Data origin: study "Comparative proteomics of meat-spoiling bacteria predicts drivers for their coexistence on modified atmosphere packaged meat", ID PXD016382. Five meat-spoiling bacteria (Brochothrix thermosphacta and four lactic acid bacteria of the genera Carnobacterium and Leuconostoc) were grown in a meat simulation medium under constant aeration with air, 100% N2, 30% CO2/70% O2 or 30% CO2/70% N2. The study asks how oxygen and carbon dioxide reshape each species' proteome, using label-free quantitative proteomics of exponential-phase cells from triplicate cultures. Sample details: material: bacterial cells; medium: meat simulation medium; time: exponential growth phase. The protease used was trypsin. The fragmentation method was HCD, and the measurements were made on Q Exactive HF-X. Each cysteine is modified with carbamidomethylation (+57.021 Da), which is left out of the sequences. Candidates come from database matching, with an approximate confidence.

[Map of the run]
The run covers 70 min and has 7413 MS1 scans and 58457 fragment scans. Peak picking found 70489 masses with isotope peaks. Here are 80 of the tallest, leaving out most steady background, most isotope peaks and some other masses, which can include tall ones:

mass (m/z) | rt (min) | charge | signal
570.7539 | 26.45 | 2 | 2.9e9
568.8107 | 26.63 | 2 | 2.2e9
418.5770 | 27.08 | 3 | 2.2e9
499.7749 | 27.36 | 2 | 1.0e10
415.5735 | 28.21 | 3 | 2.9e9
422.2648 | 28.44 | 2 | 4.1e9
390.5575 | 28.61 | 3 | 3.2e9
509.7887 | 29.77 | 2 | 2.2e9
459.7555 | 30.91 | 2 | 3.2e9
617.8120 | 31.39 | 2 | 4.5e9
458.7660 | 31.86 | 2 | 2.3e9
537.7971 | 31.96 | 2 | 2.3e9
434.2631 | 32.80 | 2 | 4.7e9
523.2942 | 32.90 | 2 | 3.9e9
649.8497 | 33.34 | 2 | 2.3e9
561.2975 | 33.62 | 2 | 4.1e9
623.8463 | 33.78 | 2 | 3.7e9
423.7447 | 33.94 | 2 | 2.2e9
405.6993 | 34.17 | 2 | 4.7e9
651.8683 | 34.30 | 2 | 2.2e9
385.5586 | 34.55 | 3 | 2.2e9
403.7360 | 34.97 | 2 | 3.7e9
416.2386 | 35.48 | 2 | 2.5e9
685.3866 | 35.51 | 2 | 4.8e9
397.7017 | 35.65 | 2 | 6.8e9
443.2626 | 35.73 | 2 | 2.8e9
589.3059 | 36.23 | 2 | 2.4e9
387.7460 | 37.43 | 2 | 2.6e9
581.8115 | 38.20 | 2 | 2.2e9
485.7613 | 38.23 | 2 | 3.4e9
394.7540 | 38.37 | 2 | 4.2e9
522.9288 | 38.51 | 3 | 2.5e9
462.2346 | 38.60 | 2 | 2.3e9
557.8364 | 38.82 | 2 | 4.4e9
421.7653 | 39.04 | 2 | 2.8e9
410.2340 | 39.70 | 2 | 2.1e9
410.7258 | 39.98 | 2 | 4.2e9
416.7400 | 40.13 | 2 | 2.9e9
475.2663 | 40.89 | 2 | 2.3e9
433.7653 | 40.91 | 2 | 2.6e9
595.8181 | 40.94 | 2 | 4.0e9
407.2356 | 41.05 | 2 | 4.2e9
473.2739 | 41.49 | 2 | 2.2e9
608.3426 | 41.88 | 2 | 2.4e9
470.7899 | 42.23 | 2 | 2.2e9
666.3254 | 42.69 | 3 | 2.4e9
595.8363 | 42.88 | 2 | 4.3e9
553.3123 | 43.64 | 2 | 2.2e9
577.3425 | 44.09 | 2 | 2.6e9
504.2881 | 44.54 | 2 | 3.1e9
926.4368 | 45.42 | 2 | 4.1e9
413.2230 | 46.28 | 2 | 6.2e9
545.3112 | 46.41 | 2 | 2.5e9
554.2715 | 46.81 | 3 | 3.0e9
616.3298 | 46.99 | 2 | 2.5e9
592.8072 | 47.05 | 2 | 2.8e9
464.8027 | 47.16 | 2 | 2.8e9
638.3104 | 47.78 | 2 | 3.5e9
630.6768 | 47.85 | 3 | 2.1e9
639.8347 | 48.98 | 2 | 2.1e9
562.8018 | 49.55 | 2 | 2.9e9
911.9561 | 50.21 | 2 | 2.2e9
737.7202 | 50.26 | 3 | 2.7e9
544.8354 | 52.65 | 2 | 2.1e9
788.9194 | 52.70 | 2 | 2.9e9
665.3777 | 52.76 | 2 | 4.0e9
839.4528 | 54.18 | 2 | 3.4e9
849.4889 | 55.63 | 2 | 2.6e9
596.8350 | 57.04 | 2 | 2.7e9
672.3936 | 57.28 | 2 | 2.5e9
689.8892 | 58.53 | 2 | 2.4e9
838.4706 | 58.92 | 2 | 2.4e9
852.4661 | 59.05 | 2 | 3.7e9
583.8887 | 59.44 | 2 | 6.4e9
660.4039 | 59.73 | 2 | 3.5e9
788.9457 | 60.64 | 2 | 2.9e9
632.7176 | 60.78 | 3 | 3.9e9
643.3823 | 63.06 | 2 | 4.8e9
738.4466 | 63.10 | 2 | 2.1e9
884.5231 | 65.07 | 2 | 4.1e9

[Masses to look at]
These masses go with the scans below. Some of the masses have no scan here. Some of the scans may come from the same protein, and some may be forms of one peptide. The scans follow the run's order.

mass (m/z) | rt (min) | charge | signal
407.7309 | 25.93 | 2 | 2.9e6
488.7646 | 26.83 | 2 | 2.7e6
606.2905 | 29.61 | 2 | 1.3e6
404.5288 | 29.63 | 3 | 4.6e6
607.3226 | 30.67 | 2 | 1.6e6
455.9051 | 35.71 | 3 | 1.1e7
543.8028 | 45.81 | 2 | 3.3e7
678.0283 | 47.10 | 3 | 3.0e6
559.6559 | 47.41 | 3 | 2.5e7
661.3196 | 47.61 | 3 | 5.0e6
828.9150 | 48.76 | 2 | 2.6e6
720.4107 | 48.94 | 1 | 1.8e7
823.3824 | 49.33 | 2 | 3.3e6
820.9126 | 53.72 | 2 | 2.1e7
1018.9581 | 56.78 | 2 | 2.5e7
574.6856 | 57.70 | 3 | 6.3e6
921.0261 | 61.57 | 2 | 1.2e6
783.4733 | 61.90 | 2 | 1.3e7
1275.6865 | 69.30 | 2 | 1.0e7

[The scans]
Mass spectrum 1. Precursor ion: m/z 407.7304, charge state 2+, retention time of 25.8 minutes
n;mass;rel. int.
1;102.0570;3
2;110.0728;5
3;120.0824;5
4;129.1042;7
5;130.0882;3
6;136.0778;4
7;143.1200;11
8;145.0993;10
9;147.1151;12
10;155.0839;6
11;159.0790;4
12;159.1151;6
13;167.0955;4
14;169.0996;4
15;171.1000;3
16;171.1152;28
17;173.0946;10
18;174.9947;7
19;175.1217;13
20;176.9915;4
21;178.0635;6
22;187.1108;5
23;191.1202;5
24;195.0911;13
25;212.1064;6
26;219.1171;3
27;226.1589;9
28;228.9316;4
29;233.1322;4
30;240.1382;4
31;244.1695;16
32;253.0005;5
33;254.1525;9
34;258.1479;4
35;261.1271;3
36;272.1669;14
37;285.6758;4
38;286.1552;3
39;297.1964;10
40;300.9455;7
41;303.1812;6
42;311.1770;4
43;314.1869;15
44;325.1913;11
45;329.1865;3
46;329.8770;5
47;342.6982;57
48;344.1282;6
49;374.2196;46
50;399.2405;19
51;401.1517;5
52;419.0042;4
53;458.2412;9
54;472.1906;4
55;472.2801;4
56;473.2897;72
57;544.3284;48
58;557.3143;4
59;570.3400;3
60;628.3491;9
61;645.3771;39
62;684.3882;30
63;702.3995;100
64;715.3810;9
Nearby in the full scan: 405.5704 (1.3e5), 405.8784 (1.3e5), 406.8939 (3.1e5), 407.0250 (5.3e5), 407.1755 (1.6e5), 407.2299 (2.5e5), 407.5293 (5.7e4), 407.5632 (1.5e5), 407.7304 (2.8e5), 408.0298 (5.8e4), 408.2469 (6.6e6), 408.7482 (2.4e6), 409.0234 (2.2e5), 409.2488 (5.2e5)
Fragment annotation: 102.0570 = immonium E | 159.1151 = a(2) | 169.0996 = b(2)-H2O | 175.1217 = y(1) | 187.1108 = b(2) | 240.1382 = b(3)-H2O | 258.1479 = b(3) | 458.2412 = y(4) | 557.3143 = y(5) | 628.3491 = y(6) | 715.3810 = y(7)
Possible sequences: {"VSAVGEPR": "90%"}
Protein: Energy-coupling factor transporter ATP-binding protein EcfA2 (ecfAB, A0A1D2KUS5)

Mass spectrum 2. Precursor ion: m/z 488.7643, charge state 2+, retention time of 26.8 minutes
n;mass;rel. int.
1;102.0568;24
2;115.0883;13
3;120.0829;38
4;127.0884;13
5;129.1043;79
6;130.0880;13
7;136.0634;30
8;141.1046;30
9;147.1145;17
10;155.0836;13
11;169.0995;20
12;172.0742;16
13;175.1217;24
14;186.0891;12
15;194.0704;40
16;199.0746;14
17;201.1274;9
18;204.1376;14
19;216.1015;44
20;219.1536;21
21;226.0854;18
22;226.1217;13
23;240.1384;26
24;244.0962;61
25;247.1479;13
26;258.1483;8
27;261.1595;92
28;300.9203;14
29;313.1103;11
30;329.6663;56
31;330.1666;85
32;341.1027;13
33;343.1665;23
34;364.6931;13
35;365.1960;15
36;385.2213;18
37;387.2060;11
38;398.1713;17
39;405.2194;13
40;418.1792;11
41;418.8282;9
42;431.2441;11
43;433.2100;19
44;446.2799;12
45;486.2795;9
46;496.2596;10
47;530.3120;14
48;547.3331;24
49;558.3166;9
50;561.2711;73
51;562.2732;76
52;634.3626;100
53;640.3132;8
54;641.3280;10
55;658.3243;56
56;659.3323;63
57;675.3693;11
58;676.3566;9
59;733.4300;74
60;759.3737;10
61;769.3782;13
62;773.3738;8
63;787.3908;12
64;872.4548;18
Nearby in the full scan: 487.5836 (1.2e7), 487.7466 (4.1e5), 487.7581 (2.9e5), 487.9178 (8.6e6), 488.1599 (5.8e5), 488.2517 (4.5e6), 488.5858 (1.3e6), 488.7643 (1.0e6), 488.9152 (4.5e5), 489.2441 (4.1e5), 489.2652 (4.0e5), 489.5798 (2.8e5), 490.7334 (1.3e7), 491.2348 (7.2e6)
Fragment annotation: 102.0568 = immonium E | 175.1217 = y(1) | 216.1015 = a(2) | 226.0854 = b(2)-H2O | 244.0962 = b(2) | 343.1665 = b(3) | 446.2799 = y(4) | 547.3331 = y(5) | 634.3626 = y(6) | 733.4300 = y(7)
Possible sequences: {"NEVSTATVR": "98%"}
Protein: Hydrolase (CNY62_09670, A0A291KI02)
Likely also present: EKFVANGGPAGGDGGK, charge 3, m/z 487.58; its peaks: 147.1145 = y(1) | 204.1376 = y(2) | 258.1483 = b(2) | 261.1595 = y(3) | 405.2194 = b(3) | 433.2100 = y(5) | 561.2711 = y(7) | 658.3243 = y(8)

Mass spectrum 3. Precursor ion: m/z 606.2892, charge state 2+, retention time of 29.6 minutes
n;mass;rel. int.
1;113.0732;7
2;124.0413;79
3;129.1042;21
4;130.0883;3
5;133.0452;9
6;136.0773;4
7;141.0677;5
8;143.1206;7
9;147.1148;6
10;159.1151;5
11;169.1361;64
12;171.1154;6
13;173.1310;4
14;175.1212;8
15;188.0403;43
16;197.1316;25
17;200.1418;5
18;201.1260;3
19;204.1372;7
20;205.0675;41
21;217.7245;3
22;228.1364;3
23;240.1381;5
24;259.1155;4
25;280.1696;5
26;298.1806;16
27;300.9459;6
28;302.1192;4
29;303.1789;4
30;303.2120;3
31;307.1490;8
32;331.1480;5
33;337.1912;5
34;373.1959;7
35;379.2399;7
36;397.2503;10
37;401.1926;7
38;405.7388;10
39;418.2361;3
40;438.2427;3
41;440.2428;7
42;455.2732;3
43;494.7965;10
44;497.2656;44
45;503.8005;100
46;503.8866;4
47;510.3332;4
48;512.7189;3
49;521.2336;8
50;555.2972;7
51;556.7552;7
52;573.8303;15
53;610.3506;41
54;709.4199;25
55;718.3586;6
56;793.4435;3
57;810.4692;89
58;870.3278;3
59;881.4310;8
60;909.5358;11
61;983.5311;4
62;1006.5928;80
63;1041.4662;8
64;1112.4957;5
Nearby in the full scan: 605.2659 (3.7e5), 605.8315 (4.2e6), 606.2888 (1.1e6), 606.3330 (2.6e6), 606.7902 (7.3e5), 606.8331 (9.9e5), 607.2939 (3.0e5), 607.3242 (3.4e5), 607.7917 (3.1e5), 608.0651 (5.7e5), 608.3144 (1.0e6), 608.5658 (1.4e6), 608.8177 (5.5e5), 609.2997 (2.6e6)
Fragment annotation: 129.1042 = y(1)-H2O | 130.0883 = y(1)-NH3 | 133.0452 = immonium C(cam) | 136.0773 = immonium Y | 143.1206 = a(2) | 147.1148 = y(1) | 171.1154 = b(2) | 204.1372 = y(2) | 331.1480 = b(3) | 418.2361 = y(4) | 512.7189 = y(8)-NH3++ | 521.2336 = y(8)++ | 555.2972 = y(5) | 556.7552 = y(9)++ | 718.3586 = y(6) | 881.4310 = y(7) | 1041.4662 = y(8) | 1112.4957 = y(9)
Possible sequences: {"VACYYHDVGK": "90%"}
Protein: Hydrolase (CNY62_09670, A0A291KI02)
Likely also present: GM[Oxidation]PVTVIGHQR, charge 2, m/z 605.83; its peaks: 175.1212 = y(1) | 205.0675 = b(2) | 302.1192 = b(3) | 401.1926 = b(4) | 440.2428 = y(3) | 497.2656 = y(4) | 610.3506 = y(5) | 709.4199 = y(6) | 810.4692 = y(7) | 909.5358 = y(8) | 1006.5928 = y(9)

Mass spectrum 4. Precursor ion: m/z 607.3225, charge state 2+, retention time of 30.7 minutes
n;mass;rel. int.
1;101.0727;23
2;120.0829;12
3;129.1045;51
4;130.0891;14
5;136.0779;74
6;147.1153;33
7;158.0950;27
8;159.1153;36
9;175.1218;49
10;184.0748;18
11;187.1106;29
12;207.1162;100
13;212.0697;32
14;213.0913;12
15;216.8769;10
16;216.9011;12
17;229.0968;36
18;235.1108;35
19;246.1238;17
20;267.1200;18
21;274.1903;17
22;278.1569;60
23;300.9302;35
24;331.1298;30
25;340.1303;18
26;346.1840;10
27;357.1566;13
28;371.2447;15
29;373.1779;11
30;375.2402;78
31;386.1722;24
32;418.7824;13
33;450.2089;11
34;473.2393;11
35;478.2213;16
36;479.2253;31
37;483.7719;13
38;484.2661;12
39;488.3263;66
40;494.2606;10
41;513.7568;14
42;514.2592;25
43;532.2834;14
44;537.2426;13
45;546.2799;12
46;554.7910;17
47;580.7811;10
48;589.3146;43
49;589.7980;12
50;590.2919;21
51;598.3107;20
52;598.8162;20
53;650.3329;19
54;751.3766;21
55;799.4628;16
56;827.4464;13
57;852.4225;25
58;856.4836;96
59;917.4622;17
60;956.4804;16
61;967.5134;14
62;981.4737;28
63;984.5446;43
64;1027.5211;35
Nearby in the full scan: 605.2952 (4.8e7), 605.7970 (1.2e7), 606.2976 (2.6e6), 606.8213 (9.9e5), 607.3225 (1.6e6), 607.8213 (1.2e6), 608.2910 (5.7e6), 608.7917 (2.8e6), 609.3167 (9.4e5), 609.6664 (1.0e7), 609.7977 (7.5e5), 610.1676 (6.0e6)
Fragment annotation: 101.0727 = immonium Q | 158.0950 = y(1)-NH3 | 159.1153 = a(2) | 175.1218 = y(1) | 187.1106 = b(2) | 274.1903 = y(2) | 371.2447 = y(3) | 514.2592 = y(9)++ | 554.7910 = y(10)-H2O++ | 598.3107 = precursor-H2O++ | 598.8162 = precursor-NH3++ | 827.4464 = y(7) | 956.4804 = y(8) | 1027.5211 = y(9)
Possible sequences: {"SVAENN[Deamidated]VQPVR": "45%", "SVAEN[Deamidated]NVQPVR": "40%", "SVAENNVQ[Deamidated]PVR": "10%"}
Protein: Hydrolase (CNY62_09670, A0A291KI02)

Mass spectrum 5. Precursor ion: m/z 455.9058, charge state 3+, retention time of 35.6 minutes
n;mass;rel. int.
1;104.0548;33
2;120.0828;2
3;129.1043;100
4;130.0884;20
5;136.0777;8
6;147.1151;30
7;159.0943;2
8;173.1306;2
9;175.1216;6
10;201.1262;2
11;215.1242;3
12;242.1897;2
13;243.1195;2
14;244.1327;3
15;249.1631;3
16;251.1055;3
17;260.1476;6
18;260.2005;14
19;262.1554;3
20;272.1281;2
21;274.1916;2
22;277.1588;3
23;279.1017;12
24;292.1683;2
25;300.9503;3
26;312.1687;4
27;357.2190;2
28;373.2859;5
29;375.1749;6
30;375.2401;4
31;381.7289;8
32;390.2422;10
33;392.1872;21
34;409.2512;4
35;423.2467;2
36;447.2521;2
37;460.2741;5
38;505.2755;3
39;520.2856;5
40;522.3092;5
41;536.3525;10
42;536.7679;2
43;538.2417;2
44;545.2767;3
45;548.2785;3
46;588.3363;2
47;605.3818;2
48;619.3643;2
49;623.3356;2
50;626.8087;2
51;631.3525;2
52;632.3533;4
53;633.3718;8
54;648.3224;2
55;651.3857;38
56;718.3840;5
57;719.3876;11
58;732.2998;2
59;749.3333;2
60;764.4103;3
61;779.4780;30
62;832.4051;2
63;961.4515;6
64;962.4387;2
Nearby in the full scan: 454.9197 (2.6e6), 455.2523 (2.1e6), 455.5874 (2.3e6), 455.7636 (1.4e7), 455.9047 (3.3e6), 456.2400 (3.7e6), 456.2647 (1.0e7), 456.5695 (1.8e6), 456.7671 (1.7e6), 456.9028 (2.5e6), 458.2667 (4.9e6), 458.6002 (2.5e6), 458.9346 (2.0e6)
Fragment annotation: 136.0777 = immonium Y | 159.0943 = immonium W | 175.1216 = y(1) | 249.1631 = a(2) | 274.1916 = y(2) | 277.1588 = b(2) | 460.2741 = y(3) | 536.7679 = y(8)-NH3++ | 545.2767 = y(8)++ | 588.3363 = y(4) | 626.8087 = y(9)++ | 832.4051 = y(6) | 961.4515 = y(7)
Possible sequences: {"IYKEDEQWVR": "90%"}
Protein: Cof-type HAD-IIB family hydrolase (CNY62_08400, A0A1D2LX28)

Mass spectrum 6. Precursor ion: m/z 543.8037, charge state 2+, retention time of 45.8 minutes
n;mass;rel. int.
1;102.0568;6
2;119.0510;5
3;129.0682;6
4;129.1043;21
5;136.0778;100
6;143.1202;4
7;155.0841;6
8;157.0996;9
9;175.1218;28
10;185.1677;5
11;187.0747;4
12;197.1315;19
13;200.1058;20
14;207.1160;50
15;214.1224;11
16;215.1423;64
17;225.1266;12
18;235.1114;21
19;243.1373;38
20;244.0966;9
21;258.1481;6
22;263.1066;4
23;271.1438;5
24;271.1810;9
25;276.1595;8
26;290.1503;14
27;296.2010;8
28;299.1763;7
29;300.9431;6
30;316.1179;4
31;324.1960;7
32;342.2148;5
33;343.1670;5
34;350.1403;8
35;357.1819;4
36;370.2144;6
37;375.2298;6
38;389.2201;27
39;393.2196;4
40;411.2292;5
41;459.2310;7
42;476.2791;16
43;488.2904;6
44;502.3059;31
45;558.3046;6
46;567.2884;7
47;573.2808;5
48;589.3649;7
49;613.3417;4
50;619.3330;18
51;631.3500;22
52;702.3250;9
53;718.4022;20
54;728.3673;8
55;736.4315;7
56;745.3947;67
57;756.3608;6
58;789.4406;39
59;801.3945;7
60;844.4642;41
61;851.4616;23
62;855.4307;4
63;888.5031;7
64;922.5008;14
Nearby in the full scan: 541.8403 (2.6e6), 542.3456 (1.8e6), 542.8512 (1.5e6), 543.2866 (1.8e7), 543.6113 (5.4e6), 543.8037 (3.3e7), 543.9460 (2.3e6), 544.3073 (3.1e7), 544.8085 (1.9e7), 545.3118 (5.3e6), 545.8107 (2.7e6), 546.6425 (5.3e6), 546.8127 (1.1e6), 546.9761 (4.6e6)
Fragment annotation: 102.0568 = a(1) | 175.1218 = y(1) | 215.1423 = a(2) | 225.1266 = b(2)-H2O | 243.1373 = b(2) | 290.1503 = y(2) | 324.1960 = b(3)-H2O | 343.1670 = int VNE | 357.1819 = int NEL | 389.2201 = y(3) | 502.3059 = y(4) | 567.2884 = b(5)-H2O | 613.3417 = y(5)-H2O | 631.3500 = y(5) | 728.3673 = y(6)-NH3 | 745.3947 = y(6) | 844.4642 = y(7)
Possible sequences: {"ELVNELVDR": "99%"}
Protein: Cof-type HAD-IIB family hydrolase (CNY62_08400, A0A1D2LX28)
Likely also present: YADFITVEK, charge 2, m/z 543.29; its peaks: 235.1114 = b(2) | 276.1595 = y(2) | 350.1403 = b(3) | 375.2298 = y(3) | 476.2791 = y(4) | 589.3649 = y(5) | 736.4315 = y(6) | 851.4616 = y(7) | 922.5008 = y(8)

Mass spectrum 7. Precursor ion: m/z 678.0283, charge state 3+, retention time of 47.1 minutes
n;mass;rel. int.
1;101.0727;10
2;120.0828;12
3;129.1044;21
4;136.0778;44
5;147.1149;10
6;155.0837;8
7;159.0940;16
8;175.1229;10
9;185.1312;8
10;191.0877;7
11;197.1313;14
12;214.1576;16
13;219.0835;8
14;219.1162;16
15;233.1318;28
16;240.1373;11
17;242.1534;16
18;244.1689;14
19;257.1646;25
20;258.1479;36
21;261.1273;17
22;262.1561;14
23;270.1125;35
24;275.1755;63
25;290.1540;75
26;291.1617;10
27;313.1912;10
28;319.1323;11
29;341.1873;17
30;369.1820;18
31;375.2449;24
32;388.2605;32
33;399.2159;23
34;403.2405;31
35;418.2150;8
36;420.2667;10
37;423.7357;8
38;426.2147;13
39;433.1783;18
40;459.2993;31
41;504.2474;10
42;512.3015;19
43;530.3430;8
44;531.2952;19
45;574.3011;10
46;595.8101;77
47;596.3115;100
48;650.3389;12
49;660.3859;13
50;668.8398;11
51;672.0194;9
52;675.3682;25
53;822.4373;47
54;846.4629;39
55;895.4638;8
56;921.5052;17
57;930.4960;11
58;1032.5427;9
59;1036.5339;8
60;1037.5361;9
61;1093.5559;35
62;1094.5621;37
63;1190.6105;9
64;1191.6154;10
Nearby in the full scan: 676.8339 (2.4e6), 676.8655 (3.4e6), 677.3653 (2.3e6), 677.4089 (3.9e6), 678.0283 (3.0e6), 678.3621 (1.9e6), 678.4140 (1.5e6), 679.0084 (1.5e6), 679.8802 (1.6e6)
Fragment annotation: 101.0727 = a(1) | 159.0940 = immonium W | 175.1229 = y(1) | 214.1576 = a(2) | 242.1534 = b(2) | 423.7357 = y(7)++ | 650.3389 = y(5) | 672.0194 = precursor-NH3+++ | 846.4629 = y(7) | 895.4638 = y(15)++ | 1032.5427 = y(8)
Possible sequences: {"QIEAQTAEKWPVTCLTR at M+1": "65%"}
Protein: Energy-coupling factor transporter ATP-binding protein EcfA2 (ecfAB, A0A1D2KUS5), if the peptide is right

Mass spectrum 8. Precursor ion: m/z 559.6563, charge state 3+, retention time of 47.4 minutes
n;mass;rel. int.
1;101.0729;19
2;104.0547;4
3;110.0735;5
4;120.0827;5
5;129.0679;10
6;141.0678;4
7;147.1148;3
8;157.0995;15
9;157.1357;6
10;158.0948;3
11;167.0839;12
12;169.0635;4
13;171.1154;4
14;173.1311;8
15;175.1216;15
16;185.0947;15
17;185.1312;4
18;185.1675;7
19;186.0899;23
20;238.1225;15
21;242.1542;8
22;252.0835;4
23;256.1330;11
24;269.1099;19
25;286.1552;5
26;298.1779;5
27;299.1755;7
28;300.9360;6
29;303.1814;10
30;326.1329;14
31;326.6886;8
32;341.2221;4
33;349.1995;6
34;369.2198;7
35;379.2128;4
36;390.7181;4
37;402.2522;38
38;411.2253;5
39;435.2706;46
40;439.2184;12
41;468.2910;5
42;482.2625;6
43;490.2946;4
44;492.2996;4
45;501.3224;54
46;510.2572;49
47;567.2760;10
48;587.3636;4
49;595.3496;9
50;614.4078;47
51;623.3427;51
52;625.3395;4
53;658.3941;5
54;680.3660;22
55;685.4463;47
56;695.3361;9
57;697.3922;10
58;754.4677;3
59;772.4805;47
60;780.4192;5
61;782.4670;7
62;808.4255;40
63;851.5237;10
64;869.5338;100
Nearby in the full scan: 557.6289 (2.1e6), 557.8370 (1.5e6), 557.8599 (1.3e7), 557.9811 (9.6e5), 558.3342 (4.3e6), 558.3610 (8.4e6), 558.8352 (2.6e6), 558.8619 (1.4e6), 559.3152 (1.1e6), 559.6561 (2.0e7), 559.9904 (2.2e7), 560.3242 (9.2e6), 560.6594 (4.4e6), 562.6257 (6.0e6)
Fragment annotation: 101.0729 = immonium Q | 104.0547 = immonium M | 110.0735 = immonium H | 157.0995 = int PS-CO | 157.1357 = int LA-CO | 158.0948 = y(1)-NH3 | 167.0839 = int PS-H2O | 171.1154 = int GL | 175.1216 = y(1) | 185.0947 = int PS | 185.1312 = int LA | 186.0899 = int GQ | 238.1225 = int PSA-H2O | 242.1542 = int GLA | 256.1330 = int PSA | 269.1099 = b(2) | 286.1552 = y(2)-NH3 | 299.1755 = int IGQ | 303.1814 = y(2) | 326.1329 = b(3) | 369.2198 = int PSAL | 379.2128 = int HGLA | 402.2522 = y(3) | 411.2253 = a(4) | 435.2706 = y(8)++ | 439.2184 = b(4) | 468.2910 = int PSALV | 482.2625 = a(5) | 490.2946 = y(9)-H2O++ | 501.3224 = y(4) | 510.2572 = b(5) | 595.3496 = a(6) | 614.4078 = y(5) | 623.3427 = b(6) | 680.3660 = b(7) | 685.4463 = y(6) | 754.4677 = y(7)-H2O | 772.4805 = y(7) | 808.4255 = b(8) | 851.5237 = y(8)-H2O | 869.5338 = y(8)
Possible sequences: {"MHGLAIGQPSALVVQR": "99%"}
Protein: Energy-coupling factor transporter ATP-binding protein EcfA2 (ecfAB, A0A1D2KUS5)

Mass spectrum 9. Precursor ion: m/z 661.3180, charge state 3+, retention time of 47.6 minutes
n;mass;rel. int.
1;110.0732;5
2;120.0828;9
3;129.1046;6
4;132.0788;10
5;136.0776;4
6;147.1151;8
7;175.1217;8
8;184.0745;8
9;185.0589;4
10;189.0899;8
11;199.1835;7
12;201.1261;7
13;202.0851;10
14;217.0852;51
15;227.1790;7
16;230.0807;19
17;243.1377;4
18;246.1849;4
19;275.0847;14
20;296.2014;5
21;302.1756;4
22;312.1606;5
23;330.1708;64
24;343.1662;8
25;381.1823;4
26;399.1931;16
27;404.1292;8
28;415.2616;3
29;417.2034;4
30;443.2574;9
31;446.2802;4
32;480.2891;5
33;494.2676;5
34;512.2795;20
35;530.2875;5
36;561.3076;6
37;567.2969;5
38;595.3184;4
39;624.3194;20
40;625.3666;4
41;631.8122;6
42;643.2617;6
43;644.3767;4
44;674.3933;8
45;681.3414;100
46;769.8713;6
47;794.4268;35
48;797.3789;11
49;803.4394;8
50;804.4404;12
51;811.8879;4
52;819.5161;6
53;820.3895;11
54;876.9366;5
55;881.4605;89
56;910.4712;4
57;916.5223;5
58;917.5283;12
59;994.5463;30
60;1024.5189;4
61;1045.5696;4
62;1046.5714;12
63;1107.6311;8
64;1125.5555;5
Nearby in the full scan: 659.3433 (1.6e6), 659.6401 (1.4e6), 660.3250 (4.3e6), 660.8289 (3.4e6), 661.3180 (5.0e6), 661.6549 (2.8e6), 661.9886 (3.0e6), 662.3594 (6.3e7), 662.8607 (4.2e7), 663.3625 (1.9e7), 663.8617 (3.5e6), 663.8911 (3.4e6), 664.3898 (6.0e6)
Fragment annotation: 110.0732 = immonium H | 120.0828 = immonium F | 129.1046 = y(1)-H2O | 147.1151 = y(1) | 202.0851 = a(2) | 230.0807 = b(2) | 246.1849 = y(2) | 343.1662 = b(3) | 399.1931 = y(7)++ | 480.2891 = y(4) | 595.3184 = y(5) | 631.8122 = y(11)++ | 769.8713 = y(13)++ | 797.3789 = y(7) | 811.8879 = y(14)-NH3++ | 820.3895 = y(14)++ | 876.9366 = y(15)++ | 910.4712 = y(8) | 1024.5189 = y(9) | 1125.5555 = y(10)
Possible sequences: {"NDLTFEHTNISDDSFVK": "99%"}
Protein: Hydrolase (CNY62_09670, A0A291KI02)
Likely also present: NCELELDTLGR, charge 2, m/z 660.33; its peaks: 175.1217 = y(1) | 275.0847 = b(2) | 404.1292 = b(3) | 446.2802 = y(4) | 561.3076 = y(5) | 674.3933 = y(6) | 803.4394 = y(7) | 916.5223 = y(8) | 1045.5696 = y(9)

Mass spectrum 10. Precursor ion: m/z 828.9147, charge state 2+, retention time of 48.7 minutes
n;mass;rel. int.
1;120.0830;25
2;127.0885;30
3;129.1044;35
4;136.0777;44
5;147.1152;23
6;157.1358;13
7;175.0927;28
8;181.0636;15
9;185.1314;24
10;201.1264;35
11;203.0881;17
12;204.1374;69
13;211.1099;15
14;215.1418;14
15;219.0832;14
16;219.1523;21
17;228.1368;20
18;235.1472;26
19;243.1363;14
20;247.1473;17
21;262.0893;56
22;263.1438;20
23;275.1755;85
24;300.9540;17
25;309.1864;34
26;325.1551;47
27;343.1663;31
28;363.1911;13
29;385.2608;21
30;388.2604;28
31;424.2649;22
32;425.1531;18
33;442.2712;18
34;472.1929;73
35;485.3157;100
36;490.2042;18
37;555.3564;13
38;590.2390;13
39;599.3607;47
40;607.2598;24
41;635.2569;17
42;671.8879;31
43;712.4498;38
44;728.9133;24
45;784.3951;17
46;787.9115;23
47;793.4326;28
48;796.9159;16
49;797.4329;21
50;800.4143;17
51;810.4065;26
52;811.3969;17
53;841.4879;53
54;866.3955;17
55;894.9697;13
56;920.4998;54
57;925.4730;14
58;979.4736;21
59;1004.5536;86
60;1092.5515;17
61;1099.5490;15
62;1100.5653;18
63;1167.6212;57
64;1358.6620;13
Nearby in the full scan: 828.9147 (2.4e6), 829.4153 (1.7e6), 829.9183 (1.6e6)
Fragment annotation: 129.1044 = y(1)-H2O | 136.0777 = immonium Y | 147.1152 = y(1) | 157.1358 = int IA-CO | 185.1314 = int IA | 201.1264 = a(2) | 204.1374 = y(2) | 211.1099 = b(2)-H2O | 215.1418 = int EL-CO | 228.1368 = int LN | 243.1363 = int EL | 262.0893 = int NM[Oxidation] | 275.1755 = y(3) | 325.1551 = b(3)-H2O | 343.1663 = b(3) | 388.2604 = y(4) | 425.1531 = int NM[Oxidation]Y | 472.1929 = b(4)-H2O | 485.3157 = y(5) | 490.2042 = b(4) | 599.3607 = y(6) | 635.2569 = b(5)-H2O | 712.4498 = y(7) | 796.9159 = precursor-CH4SO++ | 841.4879 = y(8) | 1004.5536 = y(9) | 1167.6212 = y(10)
Possible sequences: {"EVNM[Oxidation]YYELNPIAGK": "99%"}
Protein: Cof-type HAD-IIB family hydrolase (CNY62_08400, A0A1D2LX28)

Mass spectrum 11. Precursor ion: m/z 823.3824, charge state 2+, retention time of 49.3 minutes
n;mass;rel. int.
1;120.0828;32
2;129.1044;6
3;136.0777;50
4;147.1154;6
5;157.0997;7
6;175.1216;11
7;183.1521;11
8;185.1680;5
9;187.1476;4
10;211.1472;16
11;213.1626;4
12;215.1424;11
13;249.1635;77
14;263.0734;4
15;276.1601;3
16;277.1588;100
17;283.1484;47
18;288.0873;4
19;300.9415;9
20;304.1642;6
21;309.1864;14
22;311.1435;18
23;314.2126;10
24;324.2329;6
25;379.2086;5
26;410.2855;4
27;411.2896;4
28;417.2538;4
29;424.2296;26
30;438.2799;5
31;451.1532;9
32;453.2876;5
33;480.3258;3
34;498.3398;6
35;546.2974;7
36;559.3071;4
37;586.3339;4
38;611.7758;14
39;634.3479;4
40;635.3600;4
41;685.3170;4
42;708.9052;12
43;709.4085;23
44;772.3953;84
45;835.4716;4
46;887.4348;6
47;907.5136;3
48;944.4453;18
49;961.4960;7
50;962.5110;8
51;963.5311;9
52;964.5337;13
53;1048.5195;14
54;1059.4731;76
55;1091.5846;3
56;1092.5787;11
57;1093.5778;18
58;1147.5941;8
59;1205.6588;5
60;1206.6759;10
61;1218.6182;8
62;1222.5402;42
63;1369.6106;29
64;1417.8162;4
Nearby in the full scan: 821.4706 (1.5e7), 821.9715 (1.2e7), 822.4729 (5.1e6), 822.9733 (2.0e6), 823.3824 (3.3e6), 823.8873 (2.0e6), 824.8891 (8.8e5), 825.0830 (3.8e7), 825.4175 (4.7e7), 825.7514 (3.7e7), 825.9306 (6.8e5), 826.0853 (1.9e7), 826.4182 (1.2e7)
Fragment annotation: 120.0828 = immonium F | 136.0777 = immonium Y | 175.1216 = y(1) | 249.1635 = a(2) | 277.1588 = b(2) | 283.1484 = int YF-CO | 288.0873 = int N[Deamidated]GD | 304.1642 = y(2) | 311.1435 = int YF | 417.2538 = y(3) | 424.2296 = b(3) | 451.1532 = int YN[Deamidated]GD | 546.2974 = y(4) | 611.7758 = y(10)++ | 772.3953 = y(6) | 944.4453 = y(8) | 1059.4731 = y(9) | 1222.5402 = y(10) | 1369.6106 = y(11)
Possible sequences: {"IYFYN[Deamidated]GDPEEIER": "99%"}
Protein: Cof-type HAD-IIB family hydrolase (CNY62_08400, A0A1D2LX28)

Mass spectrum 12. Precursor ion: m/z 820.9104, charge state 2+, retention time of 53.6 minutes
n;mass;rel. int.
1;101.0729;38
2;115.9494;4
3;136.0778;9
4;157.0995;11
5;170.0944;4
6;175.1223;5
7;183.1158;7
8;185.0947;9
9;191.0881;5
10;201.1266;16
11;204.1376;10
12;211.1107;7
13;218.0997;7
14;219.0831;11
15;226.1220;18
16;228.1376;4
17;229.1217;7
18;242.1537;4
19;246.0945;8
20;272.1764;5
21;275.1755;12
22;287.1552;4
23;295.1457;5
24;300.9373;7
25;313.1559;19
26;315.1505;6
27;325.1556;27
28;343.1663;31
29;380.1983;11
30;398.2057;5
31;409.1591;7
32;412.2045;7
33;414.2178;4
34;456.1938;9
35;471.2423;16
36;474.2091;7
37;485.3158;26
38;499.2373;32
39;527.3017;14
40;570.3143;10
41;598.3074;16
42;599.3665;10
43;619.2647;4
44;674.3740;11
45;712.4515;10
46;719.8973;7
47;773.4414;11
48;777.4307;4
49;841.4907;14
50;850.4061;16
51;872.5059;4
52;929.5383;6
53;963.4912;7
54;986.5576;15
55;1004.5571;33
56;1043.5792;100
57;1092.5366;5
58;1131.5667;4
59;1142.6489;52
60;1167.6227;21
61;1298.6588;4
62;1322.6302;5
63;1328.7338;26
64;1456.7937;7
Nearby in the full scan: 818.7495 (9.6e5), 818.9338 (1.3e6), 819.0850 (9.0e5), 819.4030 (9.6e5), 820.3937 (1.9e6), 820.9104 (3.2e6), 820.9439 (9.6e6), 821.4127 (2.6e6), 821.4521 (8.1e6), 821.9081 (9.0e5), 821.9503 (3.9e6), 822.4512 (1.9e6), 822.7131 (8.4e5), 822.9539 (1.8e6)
Relative to scan 10, the neutral mass is about 16.01 Da lighter. The peaks in common include that scan's y(2), y(3), y(5), y(6), y(7), y(8), y(9) and y(10).
Fragment annotation: 136.0778 = immonium Y | 201.1266 = a(2) | 204.1376 = y(2) | 211.1107 = b(2)-H2O | 229.1217 = b(2) | 242.1537 = int IAG | 275.1755 = y(3) | 325.1556 = b(3)-H2O | 343.1663 = b(3) | 409.1591 = int NMY | 456.1938 = b(4)-H2O | 474.2091 = b(4) | 485.3158 = y(5) | 599.3665 = y(6) | 619.2647 = b(5)-H2O | 712.4515 = y(7) | 841.4907 = y(8) | 1004.5571 = y(9) | 1167.6227 = y(10) | 1298.6588 = y(11)
Possible sequences: {"EVNMYYELNPIAGK": "90%"}
Protein: Cof-type HAD-IIB family hydrolase (CNY62_08400, A0A1D2LX28)
Likely also present: SPQWVGGGVVFGPTPR, charge 2, m/z 820.94; its peaks: 175.1223 = y(1) | 185.0947 = b(2) | 272.1764 = y(2) | 313.1559 = b(3) | 499.2373 = b(4) | 527.3017 = y(5) | 598.3074 = b(5) | 674.3740 = y(6) | 773.4414 = y(7) | 929.5383 = y(9) | 986.5576 = y(10) | 1043.5792 = y(11) | 1142.6489 = y(12) | 1328.7338 = y(13) | 1456.7937 = y(14)

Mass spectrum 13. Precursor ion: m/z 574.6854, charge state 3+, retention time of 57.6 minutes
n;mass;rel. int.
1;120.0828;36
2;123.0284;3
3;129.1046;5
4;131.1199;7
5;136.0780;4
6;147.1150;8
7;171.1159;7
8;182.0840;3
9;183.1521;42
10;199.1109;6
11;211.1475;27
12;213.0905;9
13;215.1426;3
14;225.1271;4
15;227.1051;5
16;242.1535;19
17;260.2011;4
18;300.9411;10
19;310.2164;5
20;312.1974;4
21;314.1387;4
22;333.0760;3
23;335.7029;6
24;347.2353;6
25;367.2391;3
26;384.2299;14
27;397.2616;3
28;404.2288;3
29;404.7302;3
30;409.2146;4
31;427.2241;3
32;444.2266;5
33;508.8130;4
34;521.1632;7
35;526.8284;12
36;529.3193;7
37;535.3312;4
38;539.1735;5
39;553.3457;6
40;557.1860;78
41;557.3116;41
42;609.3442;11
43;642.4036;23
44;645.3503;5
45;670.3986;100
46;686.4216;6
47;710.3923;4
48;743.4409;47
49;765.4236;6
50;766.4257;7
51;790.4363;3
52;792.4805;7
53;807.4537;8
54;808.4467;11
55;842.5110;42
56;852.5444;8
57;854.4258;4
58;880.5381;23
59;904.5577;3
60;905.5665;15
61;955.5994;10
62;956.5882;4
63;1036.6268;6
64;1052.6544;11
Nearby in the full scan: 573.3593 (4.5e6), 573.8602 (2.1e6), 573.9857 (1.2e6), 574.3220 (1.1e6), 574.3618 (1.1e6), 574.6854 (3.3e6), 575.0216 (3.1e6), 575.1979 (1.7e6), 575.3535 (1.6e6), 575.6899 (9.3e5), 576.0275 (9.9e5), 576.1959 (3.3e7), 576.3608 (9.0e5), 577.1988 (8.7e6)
Fragment annotation: 129.1046 = y(1)-H2O | 147.1150 = y(1) | 171.1159 = int GL | 183.1521 = int LP-CO | 199.1109 = int PE-CO | 211.1475 = int LP | 227.1051 = int PE | 260.2011 = y(2) | 310.2164 = int PIV | 314.1387 = int PES | 335.7029 = b(6)++ | 347.2353 = y(3) | 367.2391 = int PIVG | 384.2299 = b(7)++ | 427.2241 = int LPES | 444.2266 = b(4) | 526.8284 = y(10)++ | 529.3193 = a(5) | 557.3116 = b(5) | 642.4036 = a(6) | 670.3986 = b(6) | 686.4216 = y(6) | 743.4409 = y(7) | 842.5110 = y(8) | 852.5444 = a(8) | 880.5381 = b(8) | 955.5994 = y(9) | 1036.6268 = b(10) | 1052.6544 = y(10)
Possible sequences: {"RAESLLPIVGLPESIK": "99%"}
Protein: Energy-coupling factor transporter ATP-binding protein EcfA2 (ecfAB, A0A1D2KUS5)

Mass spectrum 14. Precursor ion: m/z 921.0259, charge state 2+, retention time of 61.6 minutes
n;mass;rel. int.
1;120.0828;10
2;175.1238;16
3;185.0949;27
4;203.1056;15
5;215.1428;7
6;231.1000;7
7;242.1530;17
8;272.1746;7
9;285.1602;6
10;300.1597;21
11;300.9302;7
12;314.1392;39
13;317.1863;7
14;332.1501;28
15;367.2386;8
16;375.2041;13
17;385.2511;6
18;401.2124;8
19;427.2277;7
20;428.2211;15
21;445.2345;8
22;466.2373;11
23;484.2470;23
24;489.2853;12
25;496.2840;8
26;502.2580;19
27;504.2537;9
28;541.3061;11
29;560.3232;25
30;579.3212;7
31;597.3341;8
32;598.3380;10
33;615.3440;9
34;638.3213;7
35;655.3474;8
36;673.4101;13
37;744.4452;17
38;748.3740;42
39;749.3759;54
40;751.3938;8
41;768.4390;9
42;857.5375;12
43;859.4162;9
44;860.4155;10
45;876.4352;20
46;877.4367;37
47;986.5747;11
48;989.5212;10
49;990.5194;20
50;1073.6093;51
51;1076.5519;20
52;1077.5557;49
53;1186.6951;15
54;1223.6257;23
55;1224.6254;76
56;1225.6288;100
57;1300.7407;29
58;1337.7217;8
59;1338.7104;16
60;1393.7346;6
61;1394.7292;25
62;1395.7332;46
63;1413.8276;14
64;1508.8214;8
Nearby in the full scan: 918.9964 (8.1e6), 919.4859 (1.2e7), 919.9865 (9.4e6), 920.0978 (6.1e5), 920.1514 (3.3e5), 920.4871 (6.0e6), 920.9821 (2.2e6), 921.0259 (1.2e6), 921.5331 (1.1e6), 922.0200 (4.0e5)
Fragment annotation: 175.1238 = y(1) | 300.1597 = b(3) | 428.2211 = b(4) | 489.2853 = y(4) | 541.3061 = b(5) | 560.3232 = y(5) | 638.3213 = b(6)-NH3 | 655.3474 = b(6) | 673.4101 = y(6) | 744.4452 = y(7) | 768.4390 = b(7) | 857.5375 = y(8) | 986.5747 = y(9) | 1073.6093 = y(10) | 1186.6951 = y(11) | 1300.7407 = y(12) | 1413.8276 = y(13)
Possible sequences: {"ADLQLNISELAIASNLR": "99%"}
Protein: Hydrolase (CNY62_09670, A0A291KI02)

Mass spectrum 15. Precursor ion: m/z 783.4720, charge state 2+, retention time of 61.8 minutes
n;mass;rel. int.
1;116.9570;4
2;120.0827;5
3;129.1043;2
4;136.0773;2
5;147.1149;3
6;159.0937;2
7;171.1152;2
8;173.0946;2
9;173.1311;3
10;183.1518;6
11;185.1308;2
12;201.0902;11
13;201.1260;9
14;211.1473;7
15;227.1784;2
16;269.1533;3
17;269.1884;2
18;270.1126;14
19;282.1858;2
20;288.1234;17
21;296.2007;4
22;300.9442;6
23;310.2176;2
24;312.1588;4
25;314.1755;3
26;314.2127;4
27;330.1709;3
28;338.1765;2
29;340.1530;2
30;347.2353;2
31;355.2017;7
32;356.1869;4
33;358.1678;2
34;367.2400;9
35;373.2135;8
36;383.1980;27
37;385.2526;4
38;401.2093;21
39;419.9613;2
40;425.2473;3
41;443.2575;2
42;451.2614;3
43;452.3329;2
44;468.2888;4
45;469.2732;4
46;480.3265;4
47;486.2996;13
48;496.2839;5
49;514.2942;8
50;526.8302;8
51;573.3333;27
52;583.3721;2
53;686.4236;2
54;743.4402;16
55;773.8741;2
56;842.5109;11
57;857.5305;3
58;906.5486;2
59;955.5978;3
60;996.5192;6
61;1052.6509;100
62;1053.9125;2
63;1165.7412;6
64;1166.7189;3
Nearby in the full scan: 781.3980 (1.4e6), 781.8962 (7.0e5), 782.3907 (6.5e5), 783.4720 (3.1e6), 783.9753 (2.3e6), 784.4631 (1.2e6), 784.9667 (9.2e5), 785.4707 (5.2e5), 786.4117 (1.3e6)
Compared with scan 13, this peptide measures about 156.10 Da lighter. The peaks in common include that scan's y(1), y(3), y(6), y(7), y(8), y(9), y(10) and y(10)++. Moved by the same mass: that scan's b(4) to 288.1234 (b(3) here), b(5) to 401.2093 (b(4) here), b(6) to 514.2942 (b(5) here).
Fragment annotation: 129.1043 = y(1)-H2O | 147.1149 = y(1) | 171.1152 = int GL | 173.0946 = a(2) | 173.1311 = int SL-CO | 183.1518 = int LP-CO | 201.0902 = b(2) | 201.1260 = int SL | 211.1473 = int LP | 227.1784 = int LL | 270.1126 = b(3)-H2O | 288.1234 = b(3) | 296.2007 = int SLL-H2O | 310.2176 = int PIV | 312.1588 = int ESL-H2O | 314.2127 = int SLL | 330.1709 = int ESL | 347.2353 = y(3) | 367.2400 = int PIVG | 373.2135 = a(4) | 383.1980 = b(4)-H2O | 401.2093 = b(4) | 443.2575 = int ESLL | 480.3265 = int PIVGL | 486.2996 = a(5) | 496.2839 = b(5)-H2O | 514.2942 = b(5) | 526.8302 = y(10)++ | 573.3333 = y(5) | 583.3721 = y(11)++ | 686.4236 = y(6) | 743.4402 = y(7) | 842.5109 = y(8) | 955.5978 = y(9) | 1052.6509 = y(10) | 1165.7412 = y(11)
Possible sequences: {"AESLLPIVGLPESIK": "99%"}
Protein: Energy-coupling factor transporter ATP-binding protein EcfA2 (ecfAB, A0A1D2KUS5)

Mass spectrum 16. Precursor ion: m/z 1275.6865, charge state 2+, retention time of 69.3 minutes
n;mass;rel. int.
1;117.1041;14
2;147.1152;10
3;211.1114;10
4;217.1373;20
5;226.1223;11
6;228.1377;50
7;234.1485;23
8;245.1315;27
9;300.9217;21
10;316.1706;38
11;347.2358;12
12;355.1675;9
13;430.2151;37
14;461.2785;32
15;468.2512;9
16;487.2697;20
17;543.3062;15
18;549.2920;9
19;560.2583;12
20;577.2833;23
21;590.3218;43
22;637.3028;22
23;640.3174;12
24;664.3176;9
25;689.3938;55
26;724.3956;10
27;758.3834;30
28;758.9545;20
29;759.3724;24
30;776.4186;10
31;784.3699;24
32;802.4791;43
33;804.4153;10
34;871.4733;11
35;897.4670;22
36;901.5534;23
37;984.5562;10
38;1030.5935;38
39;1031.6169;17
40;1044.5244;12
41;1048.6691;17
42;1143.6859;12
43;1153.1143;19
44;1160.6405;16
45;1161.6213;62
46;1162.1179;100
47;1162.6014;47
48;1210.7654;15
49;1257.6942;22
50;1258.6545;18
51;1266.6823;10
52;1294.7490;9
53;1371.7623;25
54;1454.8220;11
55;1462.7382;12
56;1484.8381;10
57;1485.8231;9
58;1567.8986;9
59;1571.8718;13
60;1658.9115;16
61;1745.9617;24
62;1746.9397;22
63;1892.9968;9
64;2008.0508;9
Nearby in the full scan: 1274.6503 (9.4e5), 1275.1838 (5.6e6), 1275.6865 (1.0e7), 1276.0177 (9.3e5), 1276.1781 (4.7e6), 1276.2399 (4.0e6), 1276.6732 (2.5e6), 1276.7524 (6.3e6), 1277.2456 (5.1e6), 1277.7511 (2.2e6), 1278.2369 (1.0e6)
Fragment annotation: 147.1152 = y(1) | 211.1114 = b(2)-NH3 | 228.1377 = b(2) | 234.1485 = y(2) | 316.1706 = int PFA | 347.2358 = y(3) | 430.2151 = int PFAN | 461.2785 = y(4) | 543.3062 = b(5) | 577.2833 = int PFANF | 590.3218 = y(5) | 640.3174 = b(6)-NH3 | 664.3176 = int PFANFS | 689.3938 = y(6) | 776.4186 = a(7) | 802.4791 = y(7) | 804.4153 = b(7) | 901.5534 = y(8) | 1030.5935 = y(9) | 1143.6859 = y(10) | 1153.1143 = y(21)-NH3++ | 1161.6213 = y(21)++ | 1162.1179 = y(21)++ M+1 | 1266.6823 = precursor-NH3++ | 1371.7623 = y(12) | 1484.8381 = y(13) | 1571.8718 = y(14) | 1658.9115 = y(15) | 1745.9617 = y(16)
Possible sequences: {"VQPFANFSSSLNNIEVIVENISK at M+1": "99%"}
Protein: Cof-type HAD-IIB family hydrolase (CNY62_08400, A0A1D2LX28)

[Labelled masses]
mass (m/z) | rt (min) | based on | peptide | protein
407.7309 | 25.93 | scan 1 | VSAVGEPR | ecfAB
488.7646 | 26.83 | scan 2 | NEVSTATVR | Hydrolase (A0A291KI02)
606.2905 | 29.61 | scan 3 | VACYYHDVGK | Hydrolase (A0A291KI02)
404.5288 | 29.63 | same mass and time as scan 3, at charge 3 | VACYYHDVGK | Hydrolase (A0A291KI02)
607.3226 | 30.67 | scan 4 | SVAENN[Deamidated]VQPVR (site uncertain) | Hydrolase (A0A291KI02)
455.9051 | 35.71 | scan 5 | IYKEDEQWVR | Cof-type HAD-IIB family hydrolase (A0A1D2LX28)
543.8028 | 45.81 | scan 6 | ELVNELVDR | Cof-type HAD-IIB family hydrolase (A0A1D2LX28)
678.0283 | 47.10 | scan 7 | QIEAQTAEKWPVTCLTR at M+1 (uncertain) | ecfAB, if the peptide is right
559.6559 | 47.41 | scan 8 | MHGLAIGQPSALVVQR | ecfAB
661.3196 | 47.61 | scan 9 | NDLTFEHTNISDDSFVK | Hydrolase (A0A291KI02)
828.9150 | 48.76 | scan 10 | EVNM[Oxidation]YYELNPIAGK | Cof-type HAD-IIB family hydrolase (A0A1D2LX28)
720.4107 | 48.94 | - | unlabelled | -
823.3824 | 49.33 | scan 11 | IYFYN[Deamidated]GDPEEIER | Cof-type HAD-IIB family hydrolase (A0A1D2LX28)
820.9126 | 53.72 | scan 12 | EVNMYYELNPIAGK | Cof-type HAD-IIB family hydrolase (A0A1D2LX28)
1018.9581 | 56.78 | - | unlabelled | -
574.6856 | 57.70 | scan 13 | RAESLLPIVGLPESIK | ecfAB
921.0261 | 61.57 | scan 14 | ADLQLNISELAIASNLR | Hydrolase (A0A291KI02)
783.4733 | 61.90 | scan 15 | AESLLPIVGLPESIK | ecfAB
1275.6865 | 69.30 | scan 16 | VQPFANFSSSLNNIEVIVENISK at M+1 | Cof-type HAD-IIB family hydrolase (A0A1D2LX28)

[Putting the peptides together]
- Scans 1, 8, 13 and 15: 4 peptides of Energy-coupling factor transporter ATP-binding protein EcfA2 (ecfAB, A0A1D2KUS5). These scans cover residues 124-139, 224-231 and 240-255 of its 290 residues. Scan 7 may belong here too.
- Scans 2, 3, 4, 9 and 14: 5 peptides of Hydrolase (CNY62_09670, A0A291KI02). These scans cover residues 47-55, 142-158, 196-212, 239-249 and 535-544 of its 712 residues.
- Scans 5, 6, 10, 11, 12 and 16: 5 peptides of Cof-type HAD-IIB family hydrolase (CNY62_08400, A0A1D2LX28). These scans cover residues 89-97, 100-113, 116-125, 167-179 and 190-212 of its 285 residues.